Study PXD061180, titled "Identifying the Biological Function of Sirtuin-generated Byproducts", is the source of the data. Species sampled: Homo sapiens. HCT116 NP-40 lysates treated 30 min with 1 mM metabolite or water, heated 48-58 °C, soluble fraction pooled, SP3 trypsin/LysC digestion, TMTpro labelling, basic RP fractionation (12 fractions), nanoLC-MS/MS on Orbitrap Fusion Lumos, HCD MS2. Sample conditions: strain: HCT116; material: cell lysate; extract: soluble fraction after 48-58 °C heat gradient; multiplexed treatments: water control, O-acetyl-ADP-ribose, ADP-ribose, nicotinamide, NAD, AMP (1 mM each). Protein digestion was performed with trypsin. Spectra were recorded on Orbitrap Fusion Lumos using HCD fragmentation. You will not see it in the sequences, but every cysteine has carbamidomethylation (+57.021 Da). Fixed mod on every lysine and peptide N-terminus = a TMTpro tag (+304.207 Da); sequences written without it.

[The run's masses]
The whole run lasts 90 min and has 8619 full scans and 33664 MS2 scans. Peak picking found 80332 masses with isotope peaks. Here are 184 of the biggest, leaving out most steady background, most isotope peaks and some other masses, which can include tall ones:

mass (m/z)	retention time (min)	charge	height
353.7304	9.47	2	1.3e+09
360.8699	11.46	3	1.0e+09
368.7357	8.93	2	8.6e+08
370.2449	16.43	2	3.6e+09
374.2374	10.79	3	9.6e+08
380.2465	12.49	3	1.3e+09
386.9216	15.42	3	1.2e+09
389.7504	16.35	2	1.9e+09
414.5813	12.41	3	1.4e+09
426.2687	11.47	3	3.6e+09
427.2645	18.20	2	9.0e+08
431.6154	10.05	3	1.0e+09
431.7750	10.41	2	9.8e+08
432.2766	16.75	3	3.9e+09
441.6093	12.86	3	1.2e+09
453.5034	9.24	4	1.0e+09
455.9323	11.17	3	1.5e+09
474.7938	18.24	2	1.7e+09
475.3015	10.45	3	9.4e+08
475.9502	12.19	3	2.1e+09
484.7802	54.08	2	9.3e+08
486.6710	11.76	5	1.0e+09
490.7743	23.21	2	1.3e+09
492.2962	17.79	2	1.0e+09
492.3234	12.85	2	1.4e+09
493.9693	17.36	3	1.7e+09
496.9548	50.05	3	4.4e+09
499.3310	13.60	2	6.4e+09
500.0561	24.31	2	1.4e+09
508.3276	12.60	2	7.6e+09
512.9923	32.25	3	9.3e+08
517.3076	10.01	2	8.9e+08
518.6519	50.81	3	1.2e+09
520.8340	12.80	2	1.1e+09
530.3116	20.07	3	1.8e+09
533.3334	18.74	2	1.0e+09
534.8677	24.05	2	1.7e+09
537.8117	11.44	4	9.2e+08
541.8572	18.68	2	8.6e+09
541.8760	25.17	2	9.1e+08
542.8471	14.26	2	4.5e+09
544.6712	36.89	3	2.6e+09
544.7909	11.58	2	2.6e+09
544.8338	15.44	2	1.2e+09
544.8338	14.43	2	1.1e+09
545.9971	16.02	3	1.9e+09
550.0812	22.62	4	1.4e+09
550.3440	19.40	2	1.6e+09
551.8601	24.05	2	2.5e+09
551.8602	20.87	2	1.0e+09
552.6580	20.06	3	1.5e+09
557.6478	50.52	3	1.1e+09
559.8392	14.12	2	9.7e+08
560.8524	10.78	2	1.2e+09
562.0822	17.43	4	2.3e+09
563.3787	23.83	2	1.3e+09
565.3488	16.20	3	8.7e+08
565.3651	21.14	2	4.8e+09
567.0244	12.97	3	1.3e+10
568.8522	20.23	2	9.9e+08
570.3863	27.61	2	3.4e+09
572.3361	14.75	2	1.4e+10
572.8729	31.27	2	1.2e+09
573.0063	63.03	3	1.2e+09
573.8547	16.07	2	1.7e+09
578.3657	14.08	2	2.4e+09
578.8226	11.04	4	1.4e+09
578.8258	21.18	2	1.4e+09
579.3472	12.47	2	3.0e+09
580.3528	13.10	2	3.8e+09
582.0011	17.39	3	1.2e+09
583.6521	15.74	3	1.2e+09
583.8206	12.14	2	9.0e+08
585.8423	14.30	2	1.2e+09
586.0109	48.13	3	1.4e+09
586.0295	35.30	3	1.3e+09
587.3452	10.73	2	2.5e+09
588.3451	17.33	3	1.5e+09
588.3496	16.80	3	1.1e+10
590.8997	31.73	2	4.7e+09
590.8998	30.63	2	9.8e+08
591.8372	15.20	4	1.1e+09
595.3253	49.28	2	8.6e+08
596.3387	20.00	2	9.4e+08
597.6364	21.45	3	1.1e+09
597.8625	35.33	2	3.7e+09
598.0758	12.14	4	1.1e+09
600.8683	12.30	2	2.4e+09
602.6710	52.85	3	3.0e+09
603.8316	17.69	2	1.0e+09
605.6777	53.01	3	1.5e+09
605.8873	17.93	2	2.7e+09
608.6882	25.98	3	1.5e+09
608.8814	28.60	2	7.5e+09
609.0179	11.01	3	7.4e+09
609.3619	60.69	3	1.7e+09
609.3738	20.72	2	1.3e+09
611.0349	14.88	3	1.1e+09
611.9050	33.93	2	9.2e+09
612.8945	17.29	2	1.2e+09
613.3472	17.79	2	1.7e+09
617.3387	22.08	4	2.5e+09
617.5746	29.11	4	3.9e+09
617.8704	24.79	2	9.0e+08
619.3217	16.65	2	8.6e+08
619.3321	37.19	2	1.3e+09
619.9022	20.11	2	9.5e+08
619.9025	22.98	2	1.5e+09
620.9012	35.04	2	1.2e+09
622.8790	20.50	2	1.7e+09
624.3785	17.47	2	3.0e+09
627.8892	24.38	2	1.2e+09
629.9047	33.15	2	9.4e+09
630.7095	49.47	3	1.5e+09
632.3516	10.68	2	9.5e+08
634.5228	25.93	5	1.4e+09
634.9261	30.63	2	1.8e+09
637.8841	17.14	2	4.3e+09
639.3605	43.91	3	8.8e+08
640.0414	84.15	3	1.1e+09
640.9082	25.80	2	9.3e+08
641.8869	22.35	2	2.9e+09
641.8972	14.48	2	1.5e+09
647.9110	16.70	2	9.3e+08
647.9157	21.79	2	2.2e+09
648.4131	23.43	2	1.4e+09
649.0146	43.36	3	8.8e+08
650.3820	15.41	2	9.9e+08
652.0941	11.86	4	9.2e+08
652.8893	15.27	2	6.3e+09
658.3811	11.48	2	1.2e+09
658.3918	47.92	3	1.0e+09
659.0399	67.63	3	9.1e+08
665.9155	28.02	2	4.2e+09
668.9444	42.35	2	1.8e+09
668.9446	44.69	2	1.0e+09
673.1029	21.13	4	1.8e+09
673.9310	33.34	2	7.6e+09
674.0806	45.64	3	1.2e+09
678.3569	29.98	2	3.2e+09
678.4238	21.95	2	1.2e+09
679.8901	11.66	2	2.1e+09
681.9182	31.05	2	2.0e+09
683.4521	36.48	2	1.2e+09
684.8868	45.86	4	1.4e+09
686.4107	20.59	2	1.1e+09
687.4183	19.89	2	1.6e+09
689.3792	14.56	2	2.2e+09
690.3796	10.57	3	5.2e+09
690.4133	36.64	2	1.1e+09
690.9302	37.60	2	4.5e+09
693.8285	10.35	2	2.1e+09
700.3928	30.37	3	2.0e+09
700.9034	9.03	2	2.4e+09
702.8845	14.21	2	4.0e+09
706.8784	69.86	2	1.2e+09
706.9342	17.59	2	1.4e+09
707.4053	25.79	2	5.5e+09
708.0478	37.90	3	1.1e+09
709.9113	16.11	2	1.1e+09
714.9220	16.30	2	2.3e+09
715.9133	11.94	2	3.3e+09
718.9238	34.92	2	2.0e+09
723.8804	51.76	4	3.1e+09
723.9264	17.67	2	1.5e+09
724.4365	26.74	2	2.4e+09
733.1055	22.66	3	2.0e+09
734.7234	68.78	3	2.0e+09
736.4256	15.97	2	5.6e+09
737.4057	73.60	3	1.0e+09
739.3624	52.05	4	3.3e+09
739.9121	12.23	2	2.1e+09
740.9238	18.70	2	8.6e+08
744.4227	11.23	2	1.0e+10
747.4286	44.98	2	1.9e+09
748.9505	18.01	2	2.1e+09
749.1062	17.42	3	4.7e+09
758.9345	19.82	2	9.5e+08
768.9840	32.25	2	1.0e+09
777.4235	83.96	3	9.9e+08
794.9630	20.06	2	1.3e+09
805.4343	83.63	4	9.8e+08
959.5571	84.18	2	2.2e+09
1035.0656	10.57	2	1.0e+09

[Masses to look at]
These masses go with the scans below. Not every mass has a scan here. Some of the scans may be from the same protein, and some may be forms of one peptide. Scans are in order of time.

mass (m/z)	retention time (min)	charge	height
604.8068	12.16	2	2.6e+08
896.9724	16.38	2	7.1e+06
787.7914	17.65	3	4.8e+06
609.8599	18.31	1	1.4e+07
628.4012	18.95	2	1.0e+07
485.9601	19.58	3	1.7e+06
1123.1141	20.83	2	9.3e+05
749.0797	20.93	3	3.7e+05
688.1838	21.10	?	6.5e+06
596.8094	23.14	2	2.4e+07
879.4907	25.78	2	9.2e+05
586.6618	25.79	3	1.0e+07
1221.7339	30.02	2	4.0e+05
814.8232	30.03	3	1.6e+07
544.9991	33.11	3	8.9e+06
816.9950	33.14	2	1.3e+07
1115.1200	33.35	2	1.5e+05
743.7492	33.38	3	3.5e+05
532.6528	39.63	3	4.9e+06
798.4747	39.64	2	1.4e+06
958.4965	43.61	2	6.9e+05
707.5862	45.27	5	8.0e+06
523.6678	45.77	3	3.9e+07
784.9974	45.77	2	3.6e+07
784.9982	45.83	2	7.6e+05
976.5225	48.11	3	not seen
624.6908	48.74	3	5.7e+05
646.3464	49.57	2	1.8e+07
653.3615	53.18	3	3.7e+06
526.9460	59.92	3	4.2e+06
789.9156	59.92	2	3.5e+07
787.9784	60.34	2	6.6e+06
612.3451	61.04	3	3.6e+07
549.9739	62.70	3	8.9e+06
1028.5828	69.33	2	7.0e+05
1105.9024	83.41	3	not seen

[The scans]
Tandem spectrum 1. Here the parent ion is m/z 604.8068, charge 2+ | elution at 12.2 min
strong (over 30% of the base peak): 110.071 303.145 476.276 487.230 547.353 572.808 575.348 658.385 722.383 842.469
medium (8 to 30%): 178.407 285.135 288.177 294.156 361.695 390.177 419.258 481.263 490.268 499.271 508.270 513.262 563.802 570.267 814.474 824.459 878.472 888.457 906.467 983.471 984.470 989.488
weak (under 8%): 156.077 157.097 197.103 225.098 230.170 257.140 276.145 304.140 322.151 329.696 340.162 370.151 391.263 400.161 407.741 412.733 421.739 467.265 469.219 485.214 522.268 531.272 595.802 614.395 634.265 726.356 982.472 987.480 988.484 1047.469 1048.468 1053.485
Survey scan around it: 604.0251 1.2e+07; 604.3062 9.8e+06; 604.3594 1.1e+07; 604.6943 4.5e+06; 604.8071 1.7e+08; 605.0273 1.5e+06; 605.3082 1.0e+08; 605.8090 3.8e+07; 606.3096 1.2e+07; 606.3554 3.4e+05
Call: NGVM[+15.9949]PSHF - 99%
Protein: Small ribosomal subunit protein eS19 (RPS19, P39019)
Assigned peaks: y2 +HF 303.15, y3 +S 390.18, y4 +P 487.23, y5 +M[+15.9949] 634.27, b1 +N 419.26, b2 +G 476.28, b3 +V 575.35, b4 +M[+15.9949] 722.38, b6 +PS 906.47, b7²⁺ +H 522.27, y2-H2O 285.14, y4-H2O 469.22, y5-CH4SO 570.27, y7-CH4SO 726.36, b4-CH4SO 658.39, b6-CH4SO 842.47, b6-H2O 888.46, b7-H2O²⁺ 513.26, a1 391.26, a3 547.35, a6 878.47, p-CH4SO²⁺ 572.81, p-H2O²⁺ 595.80, GV internal 157.10, SH-CO internal 197.10, SH internal 225.10, PSH-H2O internal 304.14, PSH internal 322.15, imm H 110.07

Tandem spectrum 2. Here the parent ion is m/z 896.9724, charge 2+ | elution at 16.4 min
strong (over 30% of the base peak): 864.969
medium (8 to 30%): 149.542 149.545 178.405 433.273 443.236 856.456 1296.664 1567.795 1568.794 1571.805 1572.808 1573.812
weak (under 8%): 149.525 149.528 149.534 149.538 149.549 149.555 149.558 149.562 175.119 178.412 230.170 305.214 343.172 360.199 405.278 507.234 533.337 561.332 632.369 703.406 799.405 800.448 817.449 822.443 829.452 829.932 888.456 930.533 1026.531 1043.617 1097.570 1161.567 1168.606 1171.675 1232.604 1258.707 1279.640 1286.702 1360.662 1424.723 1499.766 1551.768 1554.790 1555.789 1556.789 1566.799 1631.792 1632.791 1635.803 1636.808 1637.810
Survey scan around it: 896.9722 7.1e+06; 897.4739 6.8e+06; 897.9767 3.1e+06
Call: QQAANLLQDM[+15.9949]GQR - 99%
Protein: Cyclin-T1 (CCNT1, O60563)
Assigned peaks: y1 +R 175.12, y3 +GQ 360.20, y4 +M[+15.9949] 507.23, y10 1161.57, y11 +A 1232.60, y12 +Q 1360.66, b1 +Q 433.27, b2 +Q 561.33, b3 +A 632.37, b4 +A 703.41, b5 +N 817.45, b6 +L 930.53, b7 +L 1043.62, b8 +Q 1171.68, b9 +D 1286.70, y3-NH3 343.17, y4-CH4SO 443.24, y7-CH4SO 799.41, y9-CH4SO 1026.53, y10-CH4SO 1097.57, y11-CH4SO 1168.61, y12-CH4SO 1296.66, a1 405.28, a2 533.34, a9 1258.71, p-CH4SO²⁺ 864.97, p-NH3²⁺ 888.46, whole tag 305.21

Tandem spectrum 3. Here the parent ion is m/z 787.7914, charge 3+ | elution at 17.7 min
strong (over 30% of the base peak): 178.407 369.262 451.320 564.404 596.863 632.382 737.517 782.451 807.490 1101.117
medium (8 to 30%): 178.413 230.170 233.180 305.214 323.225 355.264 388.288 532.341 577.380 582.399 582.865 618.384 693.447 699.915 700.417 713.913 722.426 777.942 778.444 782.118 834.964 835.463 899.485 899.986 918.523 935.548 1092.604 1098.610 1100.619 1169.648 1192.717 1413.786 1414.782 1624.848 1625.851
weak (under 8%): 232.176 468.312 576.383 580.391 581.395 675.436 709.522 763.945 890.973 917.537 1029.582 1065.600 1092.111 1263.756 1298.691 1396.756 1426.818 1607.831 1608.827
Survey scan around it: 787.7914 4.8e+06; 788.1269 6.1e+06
Call: KPTQEAYQNELK - 99%
Protein: FYVE, RhoGEF and PH domain-containing protein 6 (FGD6, Q6ZV73)
Assigned peaks: y1 +K 451.32, y2 +L 564.40, y3 +E 693.45, y4 +N 807.49, y5 +Q 935.55, y6 +Y 1098.61, y7 +A 1169.65, y8 +E 1298.69, y11 +PTQ 1624.85, b1 +K 737.52, b1²⁺ 369.26, b3²⁺ +PT 468.31, b4²⁺ +Q 532.34, b5 +E 1192.72, b5²⁺ 596.86, b6 +A 1263.76, b6²⁺ 632.38, b7 +Y 1426.82, b7²⁺ 713.91, b8²⁺ +Q 777.94, b9²⁺ +N 834.96, b10²⁺ +E 899.49, y3-H2O 675.44, y5-H2O 917.54, y5-NH3 918.52, y11-NH3 1607.83, b10-NH3²⁺ 890.97, a1 709.52, p-NH3³⁺ 782.12, whole tag 305.21, b8²⁺ isotope 778.44, p-NH3³⁺ isotope 782.45, b9²⁺ isotope 835.46, b10²⁺ isotope 899.99, y11-NH3 isotope 1608.83, y11 isotope 1625.85

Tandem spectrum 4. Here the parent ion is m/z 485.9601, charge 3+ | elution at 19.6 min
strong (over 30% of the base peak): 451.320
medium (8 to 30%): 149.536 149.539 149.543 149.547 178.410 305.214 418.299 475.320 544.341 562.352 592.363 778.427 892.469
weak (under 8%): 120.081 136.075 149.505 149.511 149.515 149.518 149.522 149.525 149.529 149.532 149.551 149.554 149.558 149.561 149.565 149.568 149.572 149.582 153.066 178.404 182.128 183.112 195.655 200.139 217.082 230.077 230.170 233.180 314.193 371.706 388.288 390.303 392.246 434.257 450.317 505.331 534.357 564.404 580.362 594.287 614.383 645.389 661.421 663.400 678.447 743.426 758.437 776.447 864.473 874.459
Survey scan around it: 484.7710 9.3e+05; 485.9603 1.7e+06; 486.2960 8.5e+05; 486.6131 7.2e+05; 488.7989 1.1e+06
Call: IGSTDNIK - 99%
Protein: Microtubule-associated protein 2 (MAP2, P11137)
Assigned peaks: y1 +K 451.32, y2 +I 564.40, y3 +N 678.45, b1 +I 418.30, b2 +G 475.32, b3 +S 562.35, b4 +T 663.40, b5 +D 778.43, b6 +N 892.47, y3-NH3 661.42, y4-NH3 776.45, b3-H2O 544.34, b4-H2O 645.39, b6-H2O 874.46, a1 390.30, a3 534.36, a6 864.47, TD internal 217.08, DN internal 230.08, whole tag 305.21

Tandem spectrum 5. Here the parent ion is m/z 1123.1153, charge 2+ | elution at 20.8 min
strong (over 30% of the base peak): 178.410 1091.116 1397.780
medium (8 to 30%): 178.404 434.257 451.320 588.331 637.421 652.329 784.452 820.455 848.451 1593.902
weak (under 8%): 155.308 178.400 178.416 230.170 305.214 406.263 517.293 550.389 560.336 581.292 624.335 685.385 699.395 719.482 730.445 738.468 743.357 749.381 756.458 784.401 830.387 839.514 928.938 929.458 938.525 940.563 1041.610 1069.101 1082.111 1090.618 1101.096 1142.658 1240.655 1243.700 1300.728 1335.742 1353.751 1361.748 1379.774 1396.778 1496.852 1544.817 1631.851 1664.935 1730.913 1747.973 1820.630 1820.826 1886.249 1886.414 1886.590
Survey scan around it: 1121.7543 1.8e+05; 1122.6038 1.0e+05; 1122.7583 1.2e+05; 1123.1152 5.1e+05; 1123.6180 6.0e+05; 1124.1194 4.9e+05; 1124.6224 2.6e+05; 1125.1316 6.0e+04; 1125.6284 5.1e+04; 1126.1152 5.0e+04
Call: EM[+15.9949]APVPGTTTTTTSVK - 99%
Protein: E3 ubiquitin-protein ligase BRE1B (RNF40, O75150)
Assigned peaks: y1 +K 451.32, y2 +V 550.39, y3 +S 637.42, y4 +T 738.47, y5 +T 839.51, y6 +T 940.56, y7 +T 1041.61, y8 +T 1142.66, y9 +T 1243.70, y10 +G 1300.73, y11 +P 1397.78, y11²⁺ 699.40, y12 +V 1496.85, y13 +P 1593.90, y14 +A 1664.94, b1 +E 434.26, b2 +M[+15.9949] 581.29, b3 +A 652.33, b4 +P 749.38, b5 +V 848.45, y11-H2O 1379.77, y15-CH4SO 1747.97, b2-CH4SO 517.29, b3-CH4SO 588.33, b4-CH4SO 685.39, b5-CH4SO 784.45, b7-CH4SO 938.53, b13-CH4SO 1544.82, b14-CH4SO 1631.85, b15-CH4SO 1730.91, a1 406.26, a3 624.34, a5 820.46, p-CH4SO²⁺ 1091.12, whole tag 305.21

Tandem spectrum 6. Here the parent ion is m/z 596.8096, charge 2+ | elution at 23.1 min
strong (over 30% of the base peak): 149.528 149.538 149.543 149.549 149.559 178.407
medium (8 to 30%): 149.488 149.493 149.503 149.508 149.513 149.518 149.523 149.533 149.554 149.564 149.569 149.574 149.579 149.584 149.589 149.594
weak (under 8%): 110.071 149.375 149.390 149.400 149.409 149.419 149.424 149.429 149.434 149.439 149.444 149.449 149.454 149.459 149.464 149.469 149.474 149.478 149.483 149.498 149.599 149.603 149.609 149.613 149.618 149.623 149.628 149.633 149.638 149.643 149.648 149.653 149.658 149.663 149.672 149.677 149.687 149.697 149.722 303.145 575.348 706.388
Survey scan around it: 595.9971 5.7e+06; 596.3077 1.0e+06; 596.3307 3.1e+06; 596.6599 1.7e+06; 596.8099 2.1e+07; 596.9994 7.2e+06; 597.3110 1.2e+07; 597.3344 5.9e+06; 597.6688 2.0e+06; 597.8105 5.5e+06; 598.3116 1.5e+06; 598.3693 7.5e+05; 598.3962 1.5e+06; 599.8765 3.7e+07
Call: no peptide assigned

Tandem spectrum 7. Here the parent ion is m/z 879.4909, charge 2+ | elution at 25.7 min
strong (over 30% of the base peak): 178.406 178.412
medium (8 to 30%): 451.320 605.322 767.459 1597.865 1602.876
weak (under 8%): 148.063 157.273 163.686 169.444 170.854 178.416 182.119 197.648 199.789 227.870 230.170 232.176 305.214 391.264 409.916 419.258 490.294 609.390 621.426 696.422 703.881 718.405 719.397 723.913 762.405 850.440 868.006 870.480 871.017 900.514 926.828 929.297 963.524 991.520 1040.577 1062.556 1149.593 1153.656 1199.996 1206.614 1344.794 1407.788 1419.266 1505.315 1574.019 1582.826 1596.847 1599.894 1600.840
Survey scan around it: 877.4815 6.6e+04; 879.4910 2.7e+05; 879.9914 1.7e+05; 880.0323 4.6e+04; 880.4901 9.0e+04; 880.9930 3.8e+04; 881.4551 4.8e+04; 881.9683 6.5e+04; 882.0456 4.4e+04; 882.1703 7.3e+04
Call: NADLCIASGTK - 99%
Protein: Recombining binding protein suppressor of hairless (RBPJ, Q06330)
Assigned peaks: y1 +K 451.32, y3 +GT 609.39, y4 +S 696.42, y5 +A 767.46, y7 +CI 1040.58, y8 +L 1153.66, b1 +N 419.26, b2 +A 490.29, b3 +D 605.32, b4 +L 718.41, b6 +CI 991.52, b7 +A 1062.56, b8 +S 1149.59, b9 +G 1206.61, a1 391.26, a6 963.52, p-H2O²⁺ 870.48, whole tag 305.21

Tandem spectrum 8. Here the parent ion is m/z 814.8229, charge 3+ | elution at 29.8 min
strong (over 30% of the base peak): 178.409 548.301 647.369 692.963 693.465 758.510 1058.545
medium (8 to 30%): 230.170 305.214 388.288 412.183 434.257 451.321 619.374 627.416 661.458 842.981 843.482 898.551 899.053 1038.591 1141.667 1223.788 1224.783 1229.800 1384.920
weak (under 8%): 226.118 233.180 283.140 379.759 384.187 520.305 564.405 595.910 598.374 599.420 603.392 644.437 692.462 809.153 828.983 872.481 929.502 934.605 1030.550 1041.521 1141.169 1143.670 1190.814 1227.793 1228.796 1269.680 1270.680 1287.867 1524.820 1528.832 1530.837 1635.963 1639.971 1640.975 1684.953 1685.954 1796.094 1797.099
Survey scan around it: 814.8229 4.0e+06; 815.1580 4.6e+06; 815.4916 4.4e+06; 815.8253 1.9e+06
Call: ENVPQGEPPKPPLK - 99%
Protein: Interferon alpha-inducible protein 27-like protein 2 (IFI27L2, Q9H2X8)
Assigned peaks: y1 +K 451.32, y2 +L 564.41, y3 +P 661.46, y4 +P 758.51, y4²⁺ 379.76, y5 +K 1190.81, y5²⁺ 595.91, y6 +P 1287.87, y6²⁺ 644.44, y7 +P 1384.92, y7²⁺ 692.96, y11 1796.09, y11²⁺ 898.55, b1 +E 434.26, b2 +N 548.30, b3 +V 647.37, b5 +PQ 872.48, b6 +G 929.50, b7 +E 1058.55, b10 +PPK 1684.95, b10²⁺ 842.98, b7-NH3 1041.52, a2 520.31, a3 619.37, a7 1030.55, p-NH3³⁺ 809.15, PQ internal 226.12, PQG internal 283.14, PQGE internal 412.18, PPK internal 627.42, PPKPPL internal 934.61, whole tag 305.21, y7²⁺ isotope 693.47, b10²⁺ isotope 843.48, y11²⁺ isotope 899.05, b10 isotope 1685.95, y11 isotope 1797.10

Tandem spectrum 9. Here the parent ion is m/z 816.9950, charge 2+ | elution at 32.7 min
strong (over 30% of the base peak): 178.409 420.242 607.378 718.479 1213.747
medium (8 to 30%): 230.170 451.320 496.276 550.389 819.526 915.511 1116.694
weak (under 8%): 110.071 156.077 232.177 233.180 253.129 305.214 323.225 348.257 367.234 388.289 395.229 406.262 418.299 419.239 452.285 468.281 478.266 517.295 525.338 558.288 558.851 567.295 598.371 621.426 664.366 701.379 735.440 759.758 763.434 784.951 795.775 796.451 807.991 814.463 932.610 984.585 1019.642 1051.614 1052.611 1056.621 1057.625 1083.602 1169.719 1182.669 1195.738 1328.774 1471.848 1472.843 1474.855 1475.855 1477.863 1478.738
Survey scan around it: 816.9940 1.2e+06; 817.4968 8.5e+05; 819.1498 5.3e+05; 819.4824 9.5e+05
Call: DPPSITPAVK - 99%
Protein: Chromatin assembly factor 1 subunit B (CHAF1B, Q13112)
Assigned peaks: y1 +K 451.32, y2 +V 550.39, y3 +A 621.43, y4 +P 718.48, y5 +T 819.53, y6 +I 932.61, y7 +S 1019.64, y8 +P 1116.69, y8²⁺ 558.85, y9 +P 1213.75, y9²⁺ 607.38, b1 +D 420.24, b2 +P 517.30, b4 +PS 701.38, b5 +I 814.46, b6 +T 915.51, b8 +PA 1083.60, b9 +V 1182.67, y9-H2O 1195.74, y9-H2O²⁺ 598.37, b5-H2O 796.45, p-H2O²⁺ 807.99, PPSI internal 395.23, PPSIT internal 496.28, whole tag 305.21

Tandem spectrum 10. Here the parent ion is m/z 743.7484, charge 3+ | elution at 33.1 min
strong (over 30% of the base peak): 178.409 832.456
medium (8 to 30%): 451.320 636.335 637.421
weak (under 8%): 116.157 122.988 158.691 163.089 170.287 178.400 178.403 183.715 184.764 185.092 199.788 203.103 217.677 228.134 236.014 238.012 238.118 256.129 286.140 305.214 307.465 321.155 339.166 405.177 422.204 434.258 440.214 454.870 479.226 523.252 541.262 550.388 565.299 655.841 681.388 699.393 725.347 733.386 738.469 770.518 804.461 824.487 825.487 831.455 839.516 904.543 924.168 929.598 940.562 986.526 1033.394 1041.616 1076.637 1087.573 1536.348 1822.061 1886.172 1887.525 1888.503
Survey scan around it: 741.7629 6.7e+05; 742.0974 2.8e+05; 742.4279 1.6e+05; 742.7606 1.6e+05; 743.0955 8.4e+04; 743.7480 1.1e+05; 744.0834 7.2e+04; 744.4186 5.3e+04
Compared with scan 5, this peptide measures about 15.99 Da lighter. Shared peaks include that scan's y1, y2, y3, y4, y5, y6, y7 and y11²⁺. Shifted by that mass: that scan's b2 to 565.30, b3 to 636.34, b4 to 733.39, b5 to 832.46.
Call: EMAPVPGTTTTTTSVK - 99%
Protein: E3 ubiquitin-protein ligase BRE1B (RNF40, O75150)
Assigned peaks: y1 +K 451.32, y2 +V 550.39, y3 +S 637.42, y4 +T 738.47, y5 +T 839.52, y6 +T 940.56, y7 +T 1041.62, y11²⁺ 699.39, b1 +E 434.26, b2 +M 565.30, b3 +A 636.34, b4 +P 733.39, b5 +V 832.46, b7 +PG 986.53, b8 +T 1087.57, a5 804.46, PGT-H2O internal 238.12, PGT internal 256.13, whole tag 305.21

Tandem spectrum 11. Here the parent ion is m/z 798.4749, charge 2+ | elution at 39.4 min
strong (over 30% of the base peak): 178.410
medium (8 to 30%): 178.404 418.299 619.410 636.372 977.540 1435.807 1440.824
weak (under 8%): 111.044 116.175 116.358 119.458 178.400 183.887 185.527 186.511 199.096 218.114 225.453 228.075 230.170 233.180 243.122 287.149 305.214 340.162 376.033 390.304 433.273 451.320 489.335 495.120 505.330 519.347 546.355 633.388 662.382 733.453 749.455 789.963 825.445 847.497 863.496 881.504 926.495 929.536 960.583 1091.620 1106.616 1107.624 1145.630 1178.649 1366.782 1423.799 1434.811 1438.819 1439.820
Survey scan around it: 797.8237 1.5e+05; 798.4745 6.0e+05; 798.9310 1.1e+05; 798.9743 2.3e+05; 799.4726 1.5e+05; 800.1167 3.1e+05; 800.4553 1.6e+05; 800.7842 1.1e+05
Call: ISMINNPAK - 99%
Protein: UDP-glucose:glycoprotein glucosyltransferase 1 (UGGT1, Q9NYU2)
Assigned peaks: y1 +K 451.32, y3 +PA 619.41, y4 +N 733.45, y5 +N 847.50, y6 +I 960.58, y7 +M 1091.62, y8 +S 1178.65, b1 +I 418.30, b2 +S 505.33, b3 +M 636.37, b4 +I 749.46, b5 +N 863.50, b6 +N 977.54, b8 +PA 1145.63, a1 390.30, p-NH3²⁺ 789.96, whole tag 305.21

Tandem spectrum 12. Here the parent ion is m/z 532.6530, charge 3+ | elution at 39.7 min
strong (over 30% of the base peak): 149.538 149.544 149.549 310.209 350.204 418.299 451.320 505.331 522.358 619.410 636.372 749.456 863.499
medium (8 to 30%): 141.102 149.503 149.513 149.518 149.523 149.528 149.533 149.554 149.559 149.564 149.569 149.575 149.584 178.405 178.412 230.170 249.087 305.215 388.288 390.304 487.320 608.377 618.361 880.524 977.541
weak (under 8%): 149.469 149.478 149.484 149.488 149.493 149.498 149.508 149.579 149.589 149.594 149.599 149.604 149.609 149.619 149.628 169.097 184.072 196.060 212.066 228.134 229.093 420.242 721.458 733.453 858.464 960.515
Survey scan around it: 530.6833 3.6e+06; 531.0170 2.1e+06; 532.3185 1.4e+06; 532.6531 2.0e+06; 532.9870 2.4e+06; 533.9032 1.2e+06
Same neutral mass as scan 11, at another charge and at about the same time. The peaks in common include scan 11's b2, b3, b4, b5, b6, y1, y3 and y4.
Call: ISMINNPAK - 99%
Protein: UDP-glucose:glycoprotein glucosyltransferase 1 (UGGT1, Q9NYU2)
Assigned peaks: y1 +K 451.32, y2 +A 522.36, y3 +P 619.41, y3²⁺ 310.21, y4 +N 733.45, b1 +I 418.30, b2 +S 505.33, b3 +M 636.37, b4 +I 749.46, b5 +N 863.50, b6 +N 977.54, b2-H2O 487.32, b3-H2O 618.36, b6-NH3 960.52, a1 390.30, a3 608.38, a4 721.46, PA-CO internal 141.10, PA internal 169.10, IN internal 228.13, NN internal 229.09, whole tag 305.22

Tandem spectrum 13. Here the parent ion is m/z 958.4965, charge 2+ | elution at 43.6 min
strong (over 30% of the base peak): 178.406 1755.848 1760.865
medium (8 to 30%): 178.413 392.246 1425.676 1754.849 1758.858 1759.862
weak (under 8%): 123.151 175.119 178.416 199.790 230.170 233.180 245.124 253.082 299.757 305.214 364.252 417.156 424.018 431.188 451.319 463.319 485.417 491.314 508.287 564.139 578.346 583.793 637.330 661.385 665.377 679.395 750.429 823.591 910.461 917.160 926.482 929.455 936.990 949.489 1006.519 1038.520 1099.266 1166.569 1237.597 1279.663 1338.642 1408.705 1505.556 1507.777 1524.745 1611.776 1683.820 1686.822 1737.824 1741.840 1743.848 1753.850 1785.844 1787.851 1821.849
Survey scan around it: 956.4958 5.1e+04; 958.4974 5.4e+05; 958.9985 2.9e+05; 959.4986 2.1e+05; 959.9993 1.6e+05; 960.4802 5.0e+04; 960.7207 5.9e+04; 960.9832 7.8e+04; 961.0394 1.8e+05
Call: SVSTACQQLEVFSR - 99%
Protein: Negative elongation factor C/D (NELFCD, Q8IXH7)
Assigned peaks: y1 +R 175.12, y4 +VFS 508.29, y5 +E 637.33, y10 1237.60, y11 +T 1338.64, y12 +S 1425.68, y13 +V 1524.75, b1 +S 392.25, b2 +V 491.31, b3 +S 578.35, b4 +T 679.40, b5 +A 750.43, b6 +C 910.46, b7 +Q 1038.52, b8 +Q 1166.57, b9 +L 1279.66, b10 +E 1408.71, b11 +V 1507.78, y2-NH3 245.12, b4-H2O 661.39, a1 364.25, a2 463.32, p-H2O²⁺ 949.49, CQQ internal 417.16, whole tag 305.21

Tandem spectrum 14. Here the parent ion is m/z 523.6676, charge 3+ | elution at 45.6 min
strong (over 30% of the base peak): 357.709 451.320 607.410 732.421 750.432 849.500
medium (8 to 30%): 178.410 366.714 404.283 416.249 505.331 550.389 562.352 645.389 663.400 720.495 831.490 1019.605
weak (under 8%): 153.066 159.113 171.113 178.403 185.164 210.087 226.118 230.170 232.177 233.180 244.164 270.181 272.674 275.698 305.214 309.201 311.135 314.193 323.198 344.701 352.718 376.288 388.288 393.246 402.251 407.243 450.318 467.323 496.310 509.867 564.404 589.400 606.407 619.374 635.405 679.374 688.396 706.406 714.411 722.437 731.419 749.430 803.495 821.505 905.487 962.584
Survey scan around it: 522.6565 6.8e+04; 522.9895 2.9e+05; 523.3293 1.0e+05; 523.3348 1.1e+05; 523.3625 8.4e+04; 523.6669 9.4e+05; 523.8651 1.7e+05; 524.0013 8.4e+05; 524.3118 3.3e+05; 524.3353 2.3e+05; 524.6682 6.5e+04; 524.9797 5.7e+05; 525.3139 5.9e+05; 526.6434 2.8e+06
Call: VTGTSVLGVK - 99%
Protein: Proteasome subunit beta type-4 (PSMB4, P28070)
Assigned peaks: y1 +K 451.32, y2 +V 550.39, y2²⁺ 275.70, y3 +G 607.41, y4 +L 720.50, b1 +V 404.28, b2 +T 505.33, b3 +G 562.35, b4 +T 663.40, b5 +S 750.43, b6 +V 849.50, b7 +L 962.58, b8 +G 1019.61, y3-H2O 589.40, b4-H2O 645.39, b5-H2O 732.42, b6-H2O 831.49, a1 376.29, a4 635.41, a5 722.44, a6 821.51, LG internal 171.11, VLG internal 270.18, whole tag 305.21

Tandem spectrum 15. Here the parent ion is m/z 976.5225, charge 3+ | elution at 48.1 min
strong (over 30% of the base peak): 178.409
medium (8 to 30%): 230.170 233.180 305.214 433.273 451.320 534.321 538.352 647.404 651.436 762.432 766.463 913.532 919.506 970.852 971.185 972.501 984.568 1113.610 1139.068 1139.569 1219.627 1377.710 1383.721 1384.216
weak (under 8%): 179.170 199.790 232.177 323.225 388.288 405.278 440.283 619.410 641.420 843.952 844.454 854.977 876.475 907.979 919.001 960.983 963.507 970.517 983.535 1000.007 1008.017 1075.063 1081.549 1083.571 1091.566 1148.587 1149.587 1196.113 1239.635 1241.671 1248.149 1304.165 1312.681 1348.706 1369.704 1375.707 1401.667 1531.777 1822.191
Call: unknown

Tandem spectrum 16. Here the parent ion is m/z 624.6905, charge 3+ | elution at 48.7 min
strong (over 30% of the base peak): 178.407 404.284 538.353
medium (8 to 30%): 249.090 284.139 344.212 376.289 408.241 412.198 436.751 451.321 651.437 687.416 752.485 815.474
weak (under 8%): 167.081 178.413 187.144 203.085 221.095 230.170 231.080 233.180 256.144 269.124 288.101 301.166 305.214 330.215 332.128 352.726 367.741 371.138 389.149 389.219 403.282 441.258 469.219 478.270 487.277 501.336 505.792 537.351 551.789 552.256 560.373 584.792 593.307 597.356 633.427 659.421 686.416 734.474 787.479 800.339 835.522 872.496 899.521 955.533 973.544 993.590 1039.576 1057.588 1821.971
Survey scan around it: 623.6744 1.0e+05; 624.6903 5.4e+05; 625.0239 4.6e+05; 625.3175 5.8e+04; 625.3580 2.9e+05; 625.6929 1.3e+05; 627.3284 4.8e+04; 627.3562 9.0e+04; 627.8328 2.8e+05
Call: VPWQGTM[+15.9949]TLSK - 99%
Protein: Cystatin-C (CST3, P01034)
Assigned peaks: y1 +K 451.32, y2 +S 538.35, y3 +L 651.44, y4 +T 752.49, y5 +M[+15.9949] 899.52, y7 +GT 1057.59, b1 +V 404.28, b2 +P 501.34, b3 +W 687.42, b4 +Q 815.47, b5 +G 872.50, b6 +T 973.54, y3-H2O 633.43, y4-H2O 734.47, y4-H2O²⁺ 367.74, y5-CH4SO 835.52, y5-H2O²⁺ 441.26, y7-CH4SO 993.59, y7-H2O 1039.58, b6-H2O 955.53, a1 376.29, a3 659.42, a4 787.48, TM[+15.9949]-CO internal 221.10, TM[+15.9949]-H2O internal 231.08, TM[+15.9949] internal 249.09, PW-CO internal 256.14, PW internal 284.14, PWQ internal 412.20, PWQG internal 469.22, whole tag 305.21

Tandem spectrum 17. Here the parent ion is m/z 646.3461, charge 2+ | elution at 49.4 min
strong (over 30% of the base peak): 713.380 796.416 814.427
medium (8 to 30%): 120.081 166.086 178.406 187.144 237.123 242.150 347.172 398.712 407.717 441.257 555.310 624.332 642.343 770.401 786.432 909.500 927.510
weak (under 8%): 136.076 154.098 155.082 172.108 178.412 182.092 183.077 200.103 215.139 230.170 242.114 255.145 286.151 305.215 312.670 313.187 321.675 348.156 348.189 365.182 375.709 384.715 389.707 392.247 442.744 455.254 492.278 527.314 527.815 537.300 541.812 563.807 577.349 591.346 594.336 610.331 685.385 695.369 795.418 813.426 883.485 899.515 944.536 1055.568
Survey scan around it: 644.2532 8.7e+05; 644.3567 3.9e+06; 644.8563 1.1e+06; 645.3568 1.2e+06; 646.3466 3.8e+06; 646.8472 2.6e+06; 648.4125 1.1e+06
Call: SYSATIQAF - 99%
Protein: UDP-glucose:glycoprotein glucosyltransferase 1 (UGGT1, Q9NYU2)
Assigned peaks: y1 +F 166.09, y2 +A 237.12, y3 +Q 365.18, b1 +S 392.25, b2 +Y 555.31, b3 +S 642.34, b4 +A 713.38, b5 +T 814.43, b6 +I 927.51, b7 +Q 1055.57, y3-H2O 347.17, y3-NH3 348.16, b2-H2O 537.30, b3-H2O 624.33, b4-H2O 695.37, b5-H2O 796.42, b6-H2O 909.50, a2 527.31, a4 685.39, a5 786.43, a6 899.52, QA-CO internal 172.11, TI-CO internal 187.14, QA internal 200.10, TI internal 215.14, IQ internal 242.15, IQA internal 313.19, imm F 120.08, imm Y 136.08, whole tag 305.22

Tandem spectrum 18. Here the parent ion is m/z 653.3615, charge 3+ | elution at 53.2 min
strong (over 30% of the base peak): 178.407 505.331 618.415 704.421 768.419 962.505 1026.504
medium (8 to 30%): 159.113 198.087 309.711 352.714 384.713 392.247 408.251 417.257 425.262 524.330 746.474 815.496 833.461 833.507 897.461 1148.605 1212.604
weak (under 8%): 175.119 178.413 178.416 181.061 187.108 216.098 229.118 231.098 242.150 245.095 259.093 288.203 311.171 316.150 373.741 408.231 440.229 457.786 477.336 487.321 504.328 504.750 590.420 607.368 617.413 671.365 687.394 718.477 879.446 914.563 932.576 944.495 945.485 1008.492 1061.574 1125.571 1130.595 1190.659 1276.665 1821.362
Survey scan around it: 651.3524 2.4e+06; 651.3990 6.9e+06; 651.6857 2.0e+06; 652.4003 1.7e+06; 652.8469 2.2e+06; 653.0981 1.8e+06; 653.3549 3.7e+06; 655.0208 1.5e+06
Call: SLLQSVEEPM[+15.9949]VHLR - 99%
Protein: COMM domain-containing protein 4 (COMMD4, Q9H0A8)
Assigned peaks: y1 +R 175.12, y2 +L 288.20, y3 +H 425.26, y4 +V 524.33, y5 +M[+15.9949] 671.37, y6 +P 768.42, y6²⁺ 384.71, y7 +E 897.46, y8 +E 1026.50, y9 +V 1125.57, y10 +S 1212.60, b1 +S 392.25, b2 +L 505.33, b3 +L 618.42, b4 +Q 746.47, b5 +S 833.51, b6 +V 932.58, b8 +EE 1190.66, y3-NH3 408.23, y5-CH4SO 607.37, y6-CH4SO 704.42, y6-CH4SO²⁺ 352.71, y7-CH4SO 833.46, y7-H2O 879.45, y7-H2O²⁺ 440.23, y8-CH4SO 962.51, y8-H2O 1008.49, y8-H2O²⁺ 504.75, y9-CH4SO 1061.57, y10-CH4SO 1148.61, y11-CH4SO 1276.67, b2-H2O 487.32, b5-H2O 815.50, b6-H2O 914.56, a2 477.34, a3 590.42, a4 718.48, SV-CO internal 159.11, SV internal 187.11, QS-H2O internal 198.09, QS internal 216.10, VE internal 229.12, EE-CO internal 231.10, LQ internal 242.15, PM[+15.9949] internal 245.10, EE internal 259.09, SVE internal 316.15

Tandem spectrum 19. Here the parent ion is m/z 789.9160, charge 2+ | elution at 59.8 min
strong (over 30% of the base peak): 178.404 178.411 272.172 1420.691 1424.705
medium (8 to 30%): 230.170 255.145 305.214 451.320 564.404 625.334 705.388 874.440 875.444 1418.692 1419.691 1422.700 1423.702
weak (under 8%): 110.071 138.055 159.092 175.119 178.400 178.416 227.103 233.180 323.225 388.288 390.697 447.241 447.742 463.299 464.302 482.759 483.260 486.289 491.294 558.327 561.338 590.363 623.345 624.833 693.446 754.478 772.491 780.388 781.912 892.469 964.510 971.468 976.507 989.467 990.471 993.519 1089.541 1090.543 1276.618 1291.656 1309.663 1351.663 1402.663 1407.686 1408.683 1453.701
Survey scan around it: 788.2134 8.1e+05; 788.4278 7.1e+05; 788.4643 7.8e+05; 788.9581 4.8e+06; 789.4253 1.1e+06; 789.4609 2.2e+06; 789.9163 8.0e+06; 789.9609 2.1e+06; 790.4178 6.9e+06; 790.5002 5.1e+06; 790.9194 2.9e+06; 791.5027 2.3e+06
Call: WVDWTVSEPR - 90%
Protein: Negative elongation factor C/D (NELFCD, Q8IXH7)
Assigned peaks: y1 +R 175.12, y2 +P 272.17, y7 874.44, y8 +D 989.47, b1 +W 491.29, b2 +V 590.36, b3 +D 705.39, y2-NH3 255.15, a1 463.30, imm W 159.09, whole tag 305.21

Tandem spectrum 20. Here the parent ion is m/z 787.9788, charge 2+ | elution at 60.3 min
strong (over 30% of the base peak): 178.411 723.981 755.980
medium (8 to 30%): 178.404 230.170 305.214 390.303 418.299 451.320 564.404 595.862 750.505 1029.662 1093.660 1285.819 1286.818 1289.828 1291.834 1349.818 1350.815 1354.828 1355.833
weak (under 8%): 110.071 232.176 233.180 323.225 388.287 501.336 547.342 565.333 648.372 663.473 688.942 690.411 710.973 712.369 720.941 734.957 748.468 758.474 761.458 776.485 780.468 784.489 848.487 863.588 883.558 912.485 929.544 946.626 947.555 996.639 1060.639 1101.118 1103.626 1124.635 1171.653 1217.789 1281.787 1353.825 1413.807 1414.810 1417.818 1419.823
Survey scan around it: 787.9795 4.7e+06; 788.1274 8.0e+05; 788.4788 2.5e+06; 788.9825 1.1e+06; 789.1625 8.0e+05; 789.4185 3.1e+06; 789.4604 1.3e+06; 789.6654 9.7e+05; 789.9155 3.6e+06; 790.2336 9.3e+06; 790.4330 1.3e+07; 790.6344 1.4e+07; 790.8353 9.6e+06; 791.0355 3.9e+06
Call: IM[+15.9949]M[+15.9949]LSVLK - 99%
Protein: UDP-glucose:glycoprotein glucosyltransferase 1 (UGGT1, Q9NYU2)
Assigned peaks: y1 +K 451.32, y2 +L 564.40, y3 +V 663.47, y4 +S 750.51, y5 +L 863.59, b1 +I 418.30, b2 +M[+15.9949] 565.33, b3 +M[+15.9949] 712.37, b5 +LS 912.49, b7 +VL 1124.64, y6-CH4SO 946.63, y7-CH4SO 1093.66, b2-CH4SO 501.34, b3-CH4SO 648.37, b4-CH4SO 761.46, b5-CH4SO 848.49, b6-CH4SO 947.56, b7-CH4SO 1060.64, a1 390.30, p-CH4SO²⁺ 755.98, whole tag 305.21

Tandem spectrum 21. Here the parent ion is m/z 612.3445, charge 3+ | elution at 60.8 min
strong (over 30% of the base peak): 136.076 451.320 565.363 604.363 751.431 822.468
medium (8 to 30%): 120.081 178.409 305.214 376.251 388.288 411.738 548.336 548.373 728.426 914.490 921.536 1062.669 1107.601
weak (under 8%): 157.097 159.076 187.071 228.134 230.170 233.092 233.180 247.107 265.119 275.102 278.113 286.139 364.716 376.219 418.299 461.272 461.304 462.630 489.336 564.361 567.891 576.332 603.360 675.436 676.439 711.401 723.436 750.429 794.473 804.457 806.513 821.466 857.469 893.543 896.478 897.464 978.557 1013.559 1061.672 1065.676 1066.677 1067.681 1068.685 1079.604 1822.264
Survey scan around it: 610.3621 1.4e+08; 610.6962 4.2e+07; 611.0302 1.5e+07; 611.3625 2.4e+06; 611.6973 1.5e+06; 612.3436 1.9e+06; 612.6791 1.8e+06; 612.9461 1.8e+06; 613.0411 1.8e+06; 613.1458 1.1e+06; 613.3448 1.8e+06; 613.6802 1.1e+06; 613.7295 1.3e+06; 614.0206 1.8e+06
Call: ALDFAVGEYNK - 99%
Protein: Cystatin-C (CST3, P01034)
Assigned peaks: y1 +K 451.32, y2 +N 565.36, y3 +Y 728.43, y3²⁺ 364.72, y4 +E 857.47, y5 +G 914.49, y6 +V 1013.56, b1 +A 376.25, b2 +L 489.34, b3 +D 604.36, b4 +F 751.43, b5 +A 822.47, b6 +V 921.54, b7 +G 978.56, b8 +E 1107.60, y2-NH3 548.34, y3-NH3 711.40, y5-H2O 896.48, y5-NH3 897.46, b5-H2O 804.46, a4 723.44, a5 794.47, a6 893.54, a8 1079.60, VG internal 157.10, GE-CO internal 159.08, GE internal 187.07, AVG internal 228.13, YN internal 278.11, VGE internal 286.14, imm F 120.08, imm Y 136.08, whole tag 305.21

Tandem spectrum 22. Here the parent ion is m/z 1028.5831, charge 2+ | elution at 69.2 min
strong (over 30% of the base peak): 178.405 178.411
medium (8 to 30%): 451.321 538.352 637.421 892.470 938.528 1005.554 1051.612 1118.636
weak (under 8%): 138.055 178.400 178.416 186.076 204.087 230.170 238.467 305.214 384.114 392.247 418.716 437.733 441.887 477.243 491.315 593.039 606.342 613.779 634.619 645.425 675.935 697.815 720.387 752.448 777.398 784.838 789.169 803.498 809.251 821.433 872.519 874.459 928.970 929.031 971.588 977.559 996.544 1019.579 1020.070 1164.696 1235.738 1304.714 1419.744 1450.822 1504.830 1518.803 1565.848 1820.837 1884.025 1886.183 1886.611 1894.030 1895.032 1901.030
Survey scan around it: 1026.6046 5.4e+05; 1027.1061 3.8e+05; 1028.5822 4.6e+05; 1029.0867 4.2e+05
Call: SVDNTAIIWDVSK - 99%
Protein: Chromatin assembly factor 1 subunit B (CHAF1B, Q13112)
Assigned peaks: y1 +K 451.32, y2 +S 538.35, y3 +V 637.42, y4 +D 752.45, y5 +W 938.53, y6 +I 1051.61, y7 +I 1164.70, y8 +A 1235.74, y10 +NT 1450.82, y11 +D 1565.85, b1 +S 392.25, b2 +V 491.32, b3 +D 606.34, b4 +N 720.39, b5 +T 821.43, b6 +A 892.47, b7 +I 1005.55, b8 +I 1118.64, b9 +W 1304.71, b10 +D 1419.74, b11 +V 1518.80, b6-H2O 874.46, a7 977.56, p-H2O²⁺ 1019.58, p-NH3²⁺ 1020.07, whole tag 305.21

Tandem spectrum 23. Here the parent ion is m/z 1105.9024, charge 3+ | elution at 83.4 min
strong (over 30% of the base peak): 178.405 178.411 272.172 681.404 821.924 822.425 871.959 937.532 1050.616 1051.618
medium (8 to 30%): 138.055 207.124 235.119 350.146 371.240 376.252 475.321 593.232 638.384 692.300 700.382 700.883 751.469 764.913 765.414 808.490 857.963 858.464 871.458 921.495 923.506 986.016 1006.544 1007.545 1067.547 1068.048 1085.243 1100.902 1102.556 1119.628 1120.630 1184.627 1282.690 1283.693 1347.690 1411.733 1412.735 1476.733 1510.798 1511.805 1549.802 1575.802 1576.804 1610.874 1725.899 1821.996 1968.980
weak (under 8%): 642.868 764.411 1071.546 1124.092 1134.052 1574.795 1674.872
Call: AVYLGELPHDQDVVEYIM[+15.9949]NQPNVVPR - 99%
Protein: UDP-glucose:glycoprotein glucosyltransferase 1 (UGGT1, Q9NYU2)
Assigned peaks: y2 +PR 272.17, y3 +V 371.24, y6 +PNV 681.40, y8 +NQ 923.51, y13 1574.80, b1 +A 376.25, b2 +V 475.32, b3 +Y 638.38, b4 +L 751.47, b5 +G 808.49, b6 +E 937.53, b7 +L 1050.62, b9²⁺ +PH 642.87, b10²⁺ +D 700.38, b11²⁺ +Q 764.41, b12²⁺ +D 821.92, b13²⁺ +V 871.46, y9-CH4SO 1006.54, y10-CH4SO 1119.63, y11-CH4SO 1282.69, y12-CH4SO 1411.73, b11-NH3 1510.80, PHD internal 350.15, PHDQD internal 593.23, PHDQDV internal 692.30, b11²⁺ isotope 764.91, b11²⁺ 2nd isotope 765.41, b12²⁺ isotope 822.43, y9-CH4SO isotope 1007.55, b7 isotope 1051.62, y10-CH4SO isotope 1120.63, y11-CH4SO isotope 1283.69, y12-CH4SO isotope 1412.74, y13 isotope 1575.80

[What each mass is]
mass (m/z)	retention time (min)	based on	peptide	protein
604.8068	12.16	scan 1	NGVM[+15.9949]PSHF	RPS19
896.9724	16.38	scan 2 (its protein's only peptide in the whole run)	QQAANLLQDM[+15.9949]GQR	CCNT1 (rests on one peptide)
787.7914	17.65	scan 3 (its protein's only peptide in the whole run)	KPTQEAYQNELK	FGD6 (rests on one peptide)
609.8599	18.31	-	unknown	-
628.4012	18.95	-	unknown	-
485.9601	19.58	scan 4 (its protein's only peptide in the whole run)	IGSTDNIK	MAP2 (rests on one peptide)
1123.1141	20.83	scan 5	EM[+15.9949]APVPGTTTTTTSVK	RNF40
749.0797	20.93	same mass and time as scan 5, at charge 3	EM[+15.9949]APVPGTTTTTTSVK	RNF40
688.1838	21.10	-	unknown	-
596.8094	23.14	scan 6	unknown	-
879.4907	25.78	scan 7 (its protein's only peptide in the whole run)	NADLCIASGTK	RBPJ (rests on one peptide)
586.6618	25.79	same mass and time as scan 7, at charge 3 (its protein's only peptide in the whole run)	NADLCIASGTK	RBPJ (rests on one peptide)
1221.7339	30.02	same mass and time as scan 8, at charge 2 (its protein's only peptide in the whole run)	ENVPQGEPPKPPLK	IFI27L2 (rests on one peptide)
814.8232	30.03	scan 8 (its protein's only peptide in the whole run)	ENVPQGEPPKPPLK	IFI27L2 (rests on one peptide)
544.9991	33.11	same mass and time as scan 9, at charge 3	DPPSITPAVK	CHAF1B
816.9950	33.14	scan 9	DPPSITPAVK	CHAF1B
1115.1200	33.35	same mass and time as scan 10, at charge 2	EMAPVPGTTTTTTSVK	RNF40
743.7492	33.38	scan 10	EMAPVPGTTTTTTSVK	RNF40
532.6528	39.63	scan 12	ISMINNPAK	UGGT1
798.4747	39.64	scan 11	ISMINNPAK	UGGT1
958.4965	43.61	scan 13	SVSTACQQLEVFSR	NELFCD
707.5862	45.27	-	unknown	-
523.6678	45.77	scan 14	VTGTSVLGVK	PSMB4
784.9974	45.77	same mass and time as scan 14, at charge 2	VTGTSVLGVK	PSMB4
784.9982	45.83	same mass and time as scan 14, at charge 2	VTGTSVLGVK	PSMB4
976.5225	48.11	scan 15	unknown	-
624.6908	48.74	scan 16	VPWQGTM[+15.9949]TLSK	CST3
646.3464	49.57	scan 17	SYSATIQAF	UGGT1
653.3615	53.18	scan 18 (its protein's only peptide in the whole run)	SLLQSVEEPM[+15.9949]VHLR	COMMD4 (rests on one peptide)
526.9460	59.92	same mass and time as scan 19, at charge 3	WVDWTVSEPR	NELFCD
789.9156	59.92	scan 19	WVDWTVSEPR	NELFCD
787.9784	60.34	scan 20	IM[+15.9949]M[+15.9949]LSVLK	UGGT1
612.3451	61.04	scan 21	ALDFAVGEYNK	CST3
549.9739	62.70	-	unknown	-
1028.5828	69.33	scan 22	SVDNTAIIWDVSK	CHAF1B
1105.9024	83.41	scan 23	AVYLGELPHDQDVVEYIM[+15.9949]NQPNVVPR	UGGT1

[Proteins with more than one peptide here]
- Scans 9 and 22: 2 peptides of Chromatin assembly factor 1 subunit B (CHAF1B, Q13112). These scans cover residues 148-160 and 448-457 of its 559 residues.
- Scans 11, 12, 17, 20 and 23: 4 peptides of UDP-glucose:glycoprotein glucosyltransferase 1 (UGGT1, Q9NYU2). These scans cover residues 126-134, 669-694, 793-801 and 1273-1280 of its 1555 residues.
- Scans 13 and 19: 2 peptides of Negative elongation factor C/D (NELFCD, Q8IXH7). These scans cover residues 190-203 and 430-439 of its 590 residues.
- Scans 16 and 21: 2 peptides of Cystatin-C (CST3, P01034). These scans cover residues 52-62 and 130-140 of its 146 residues.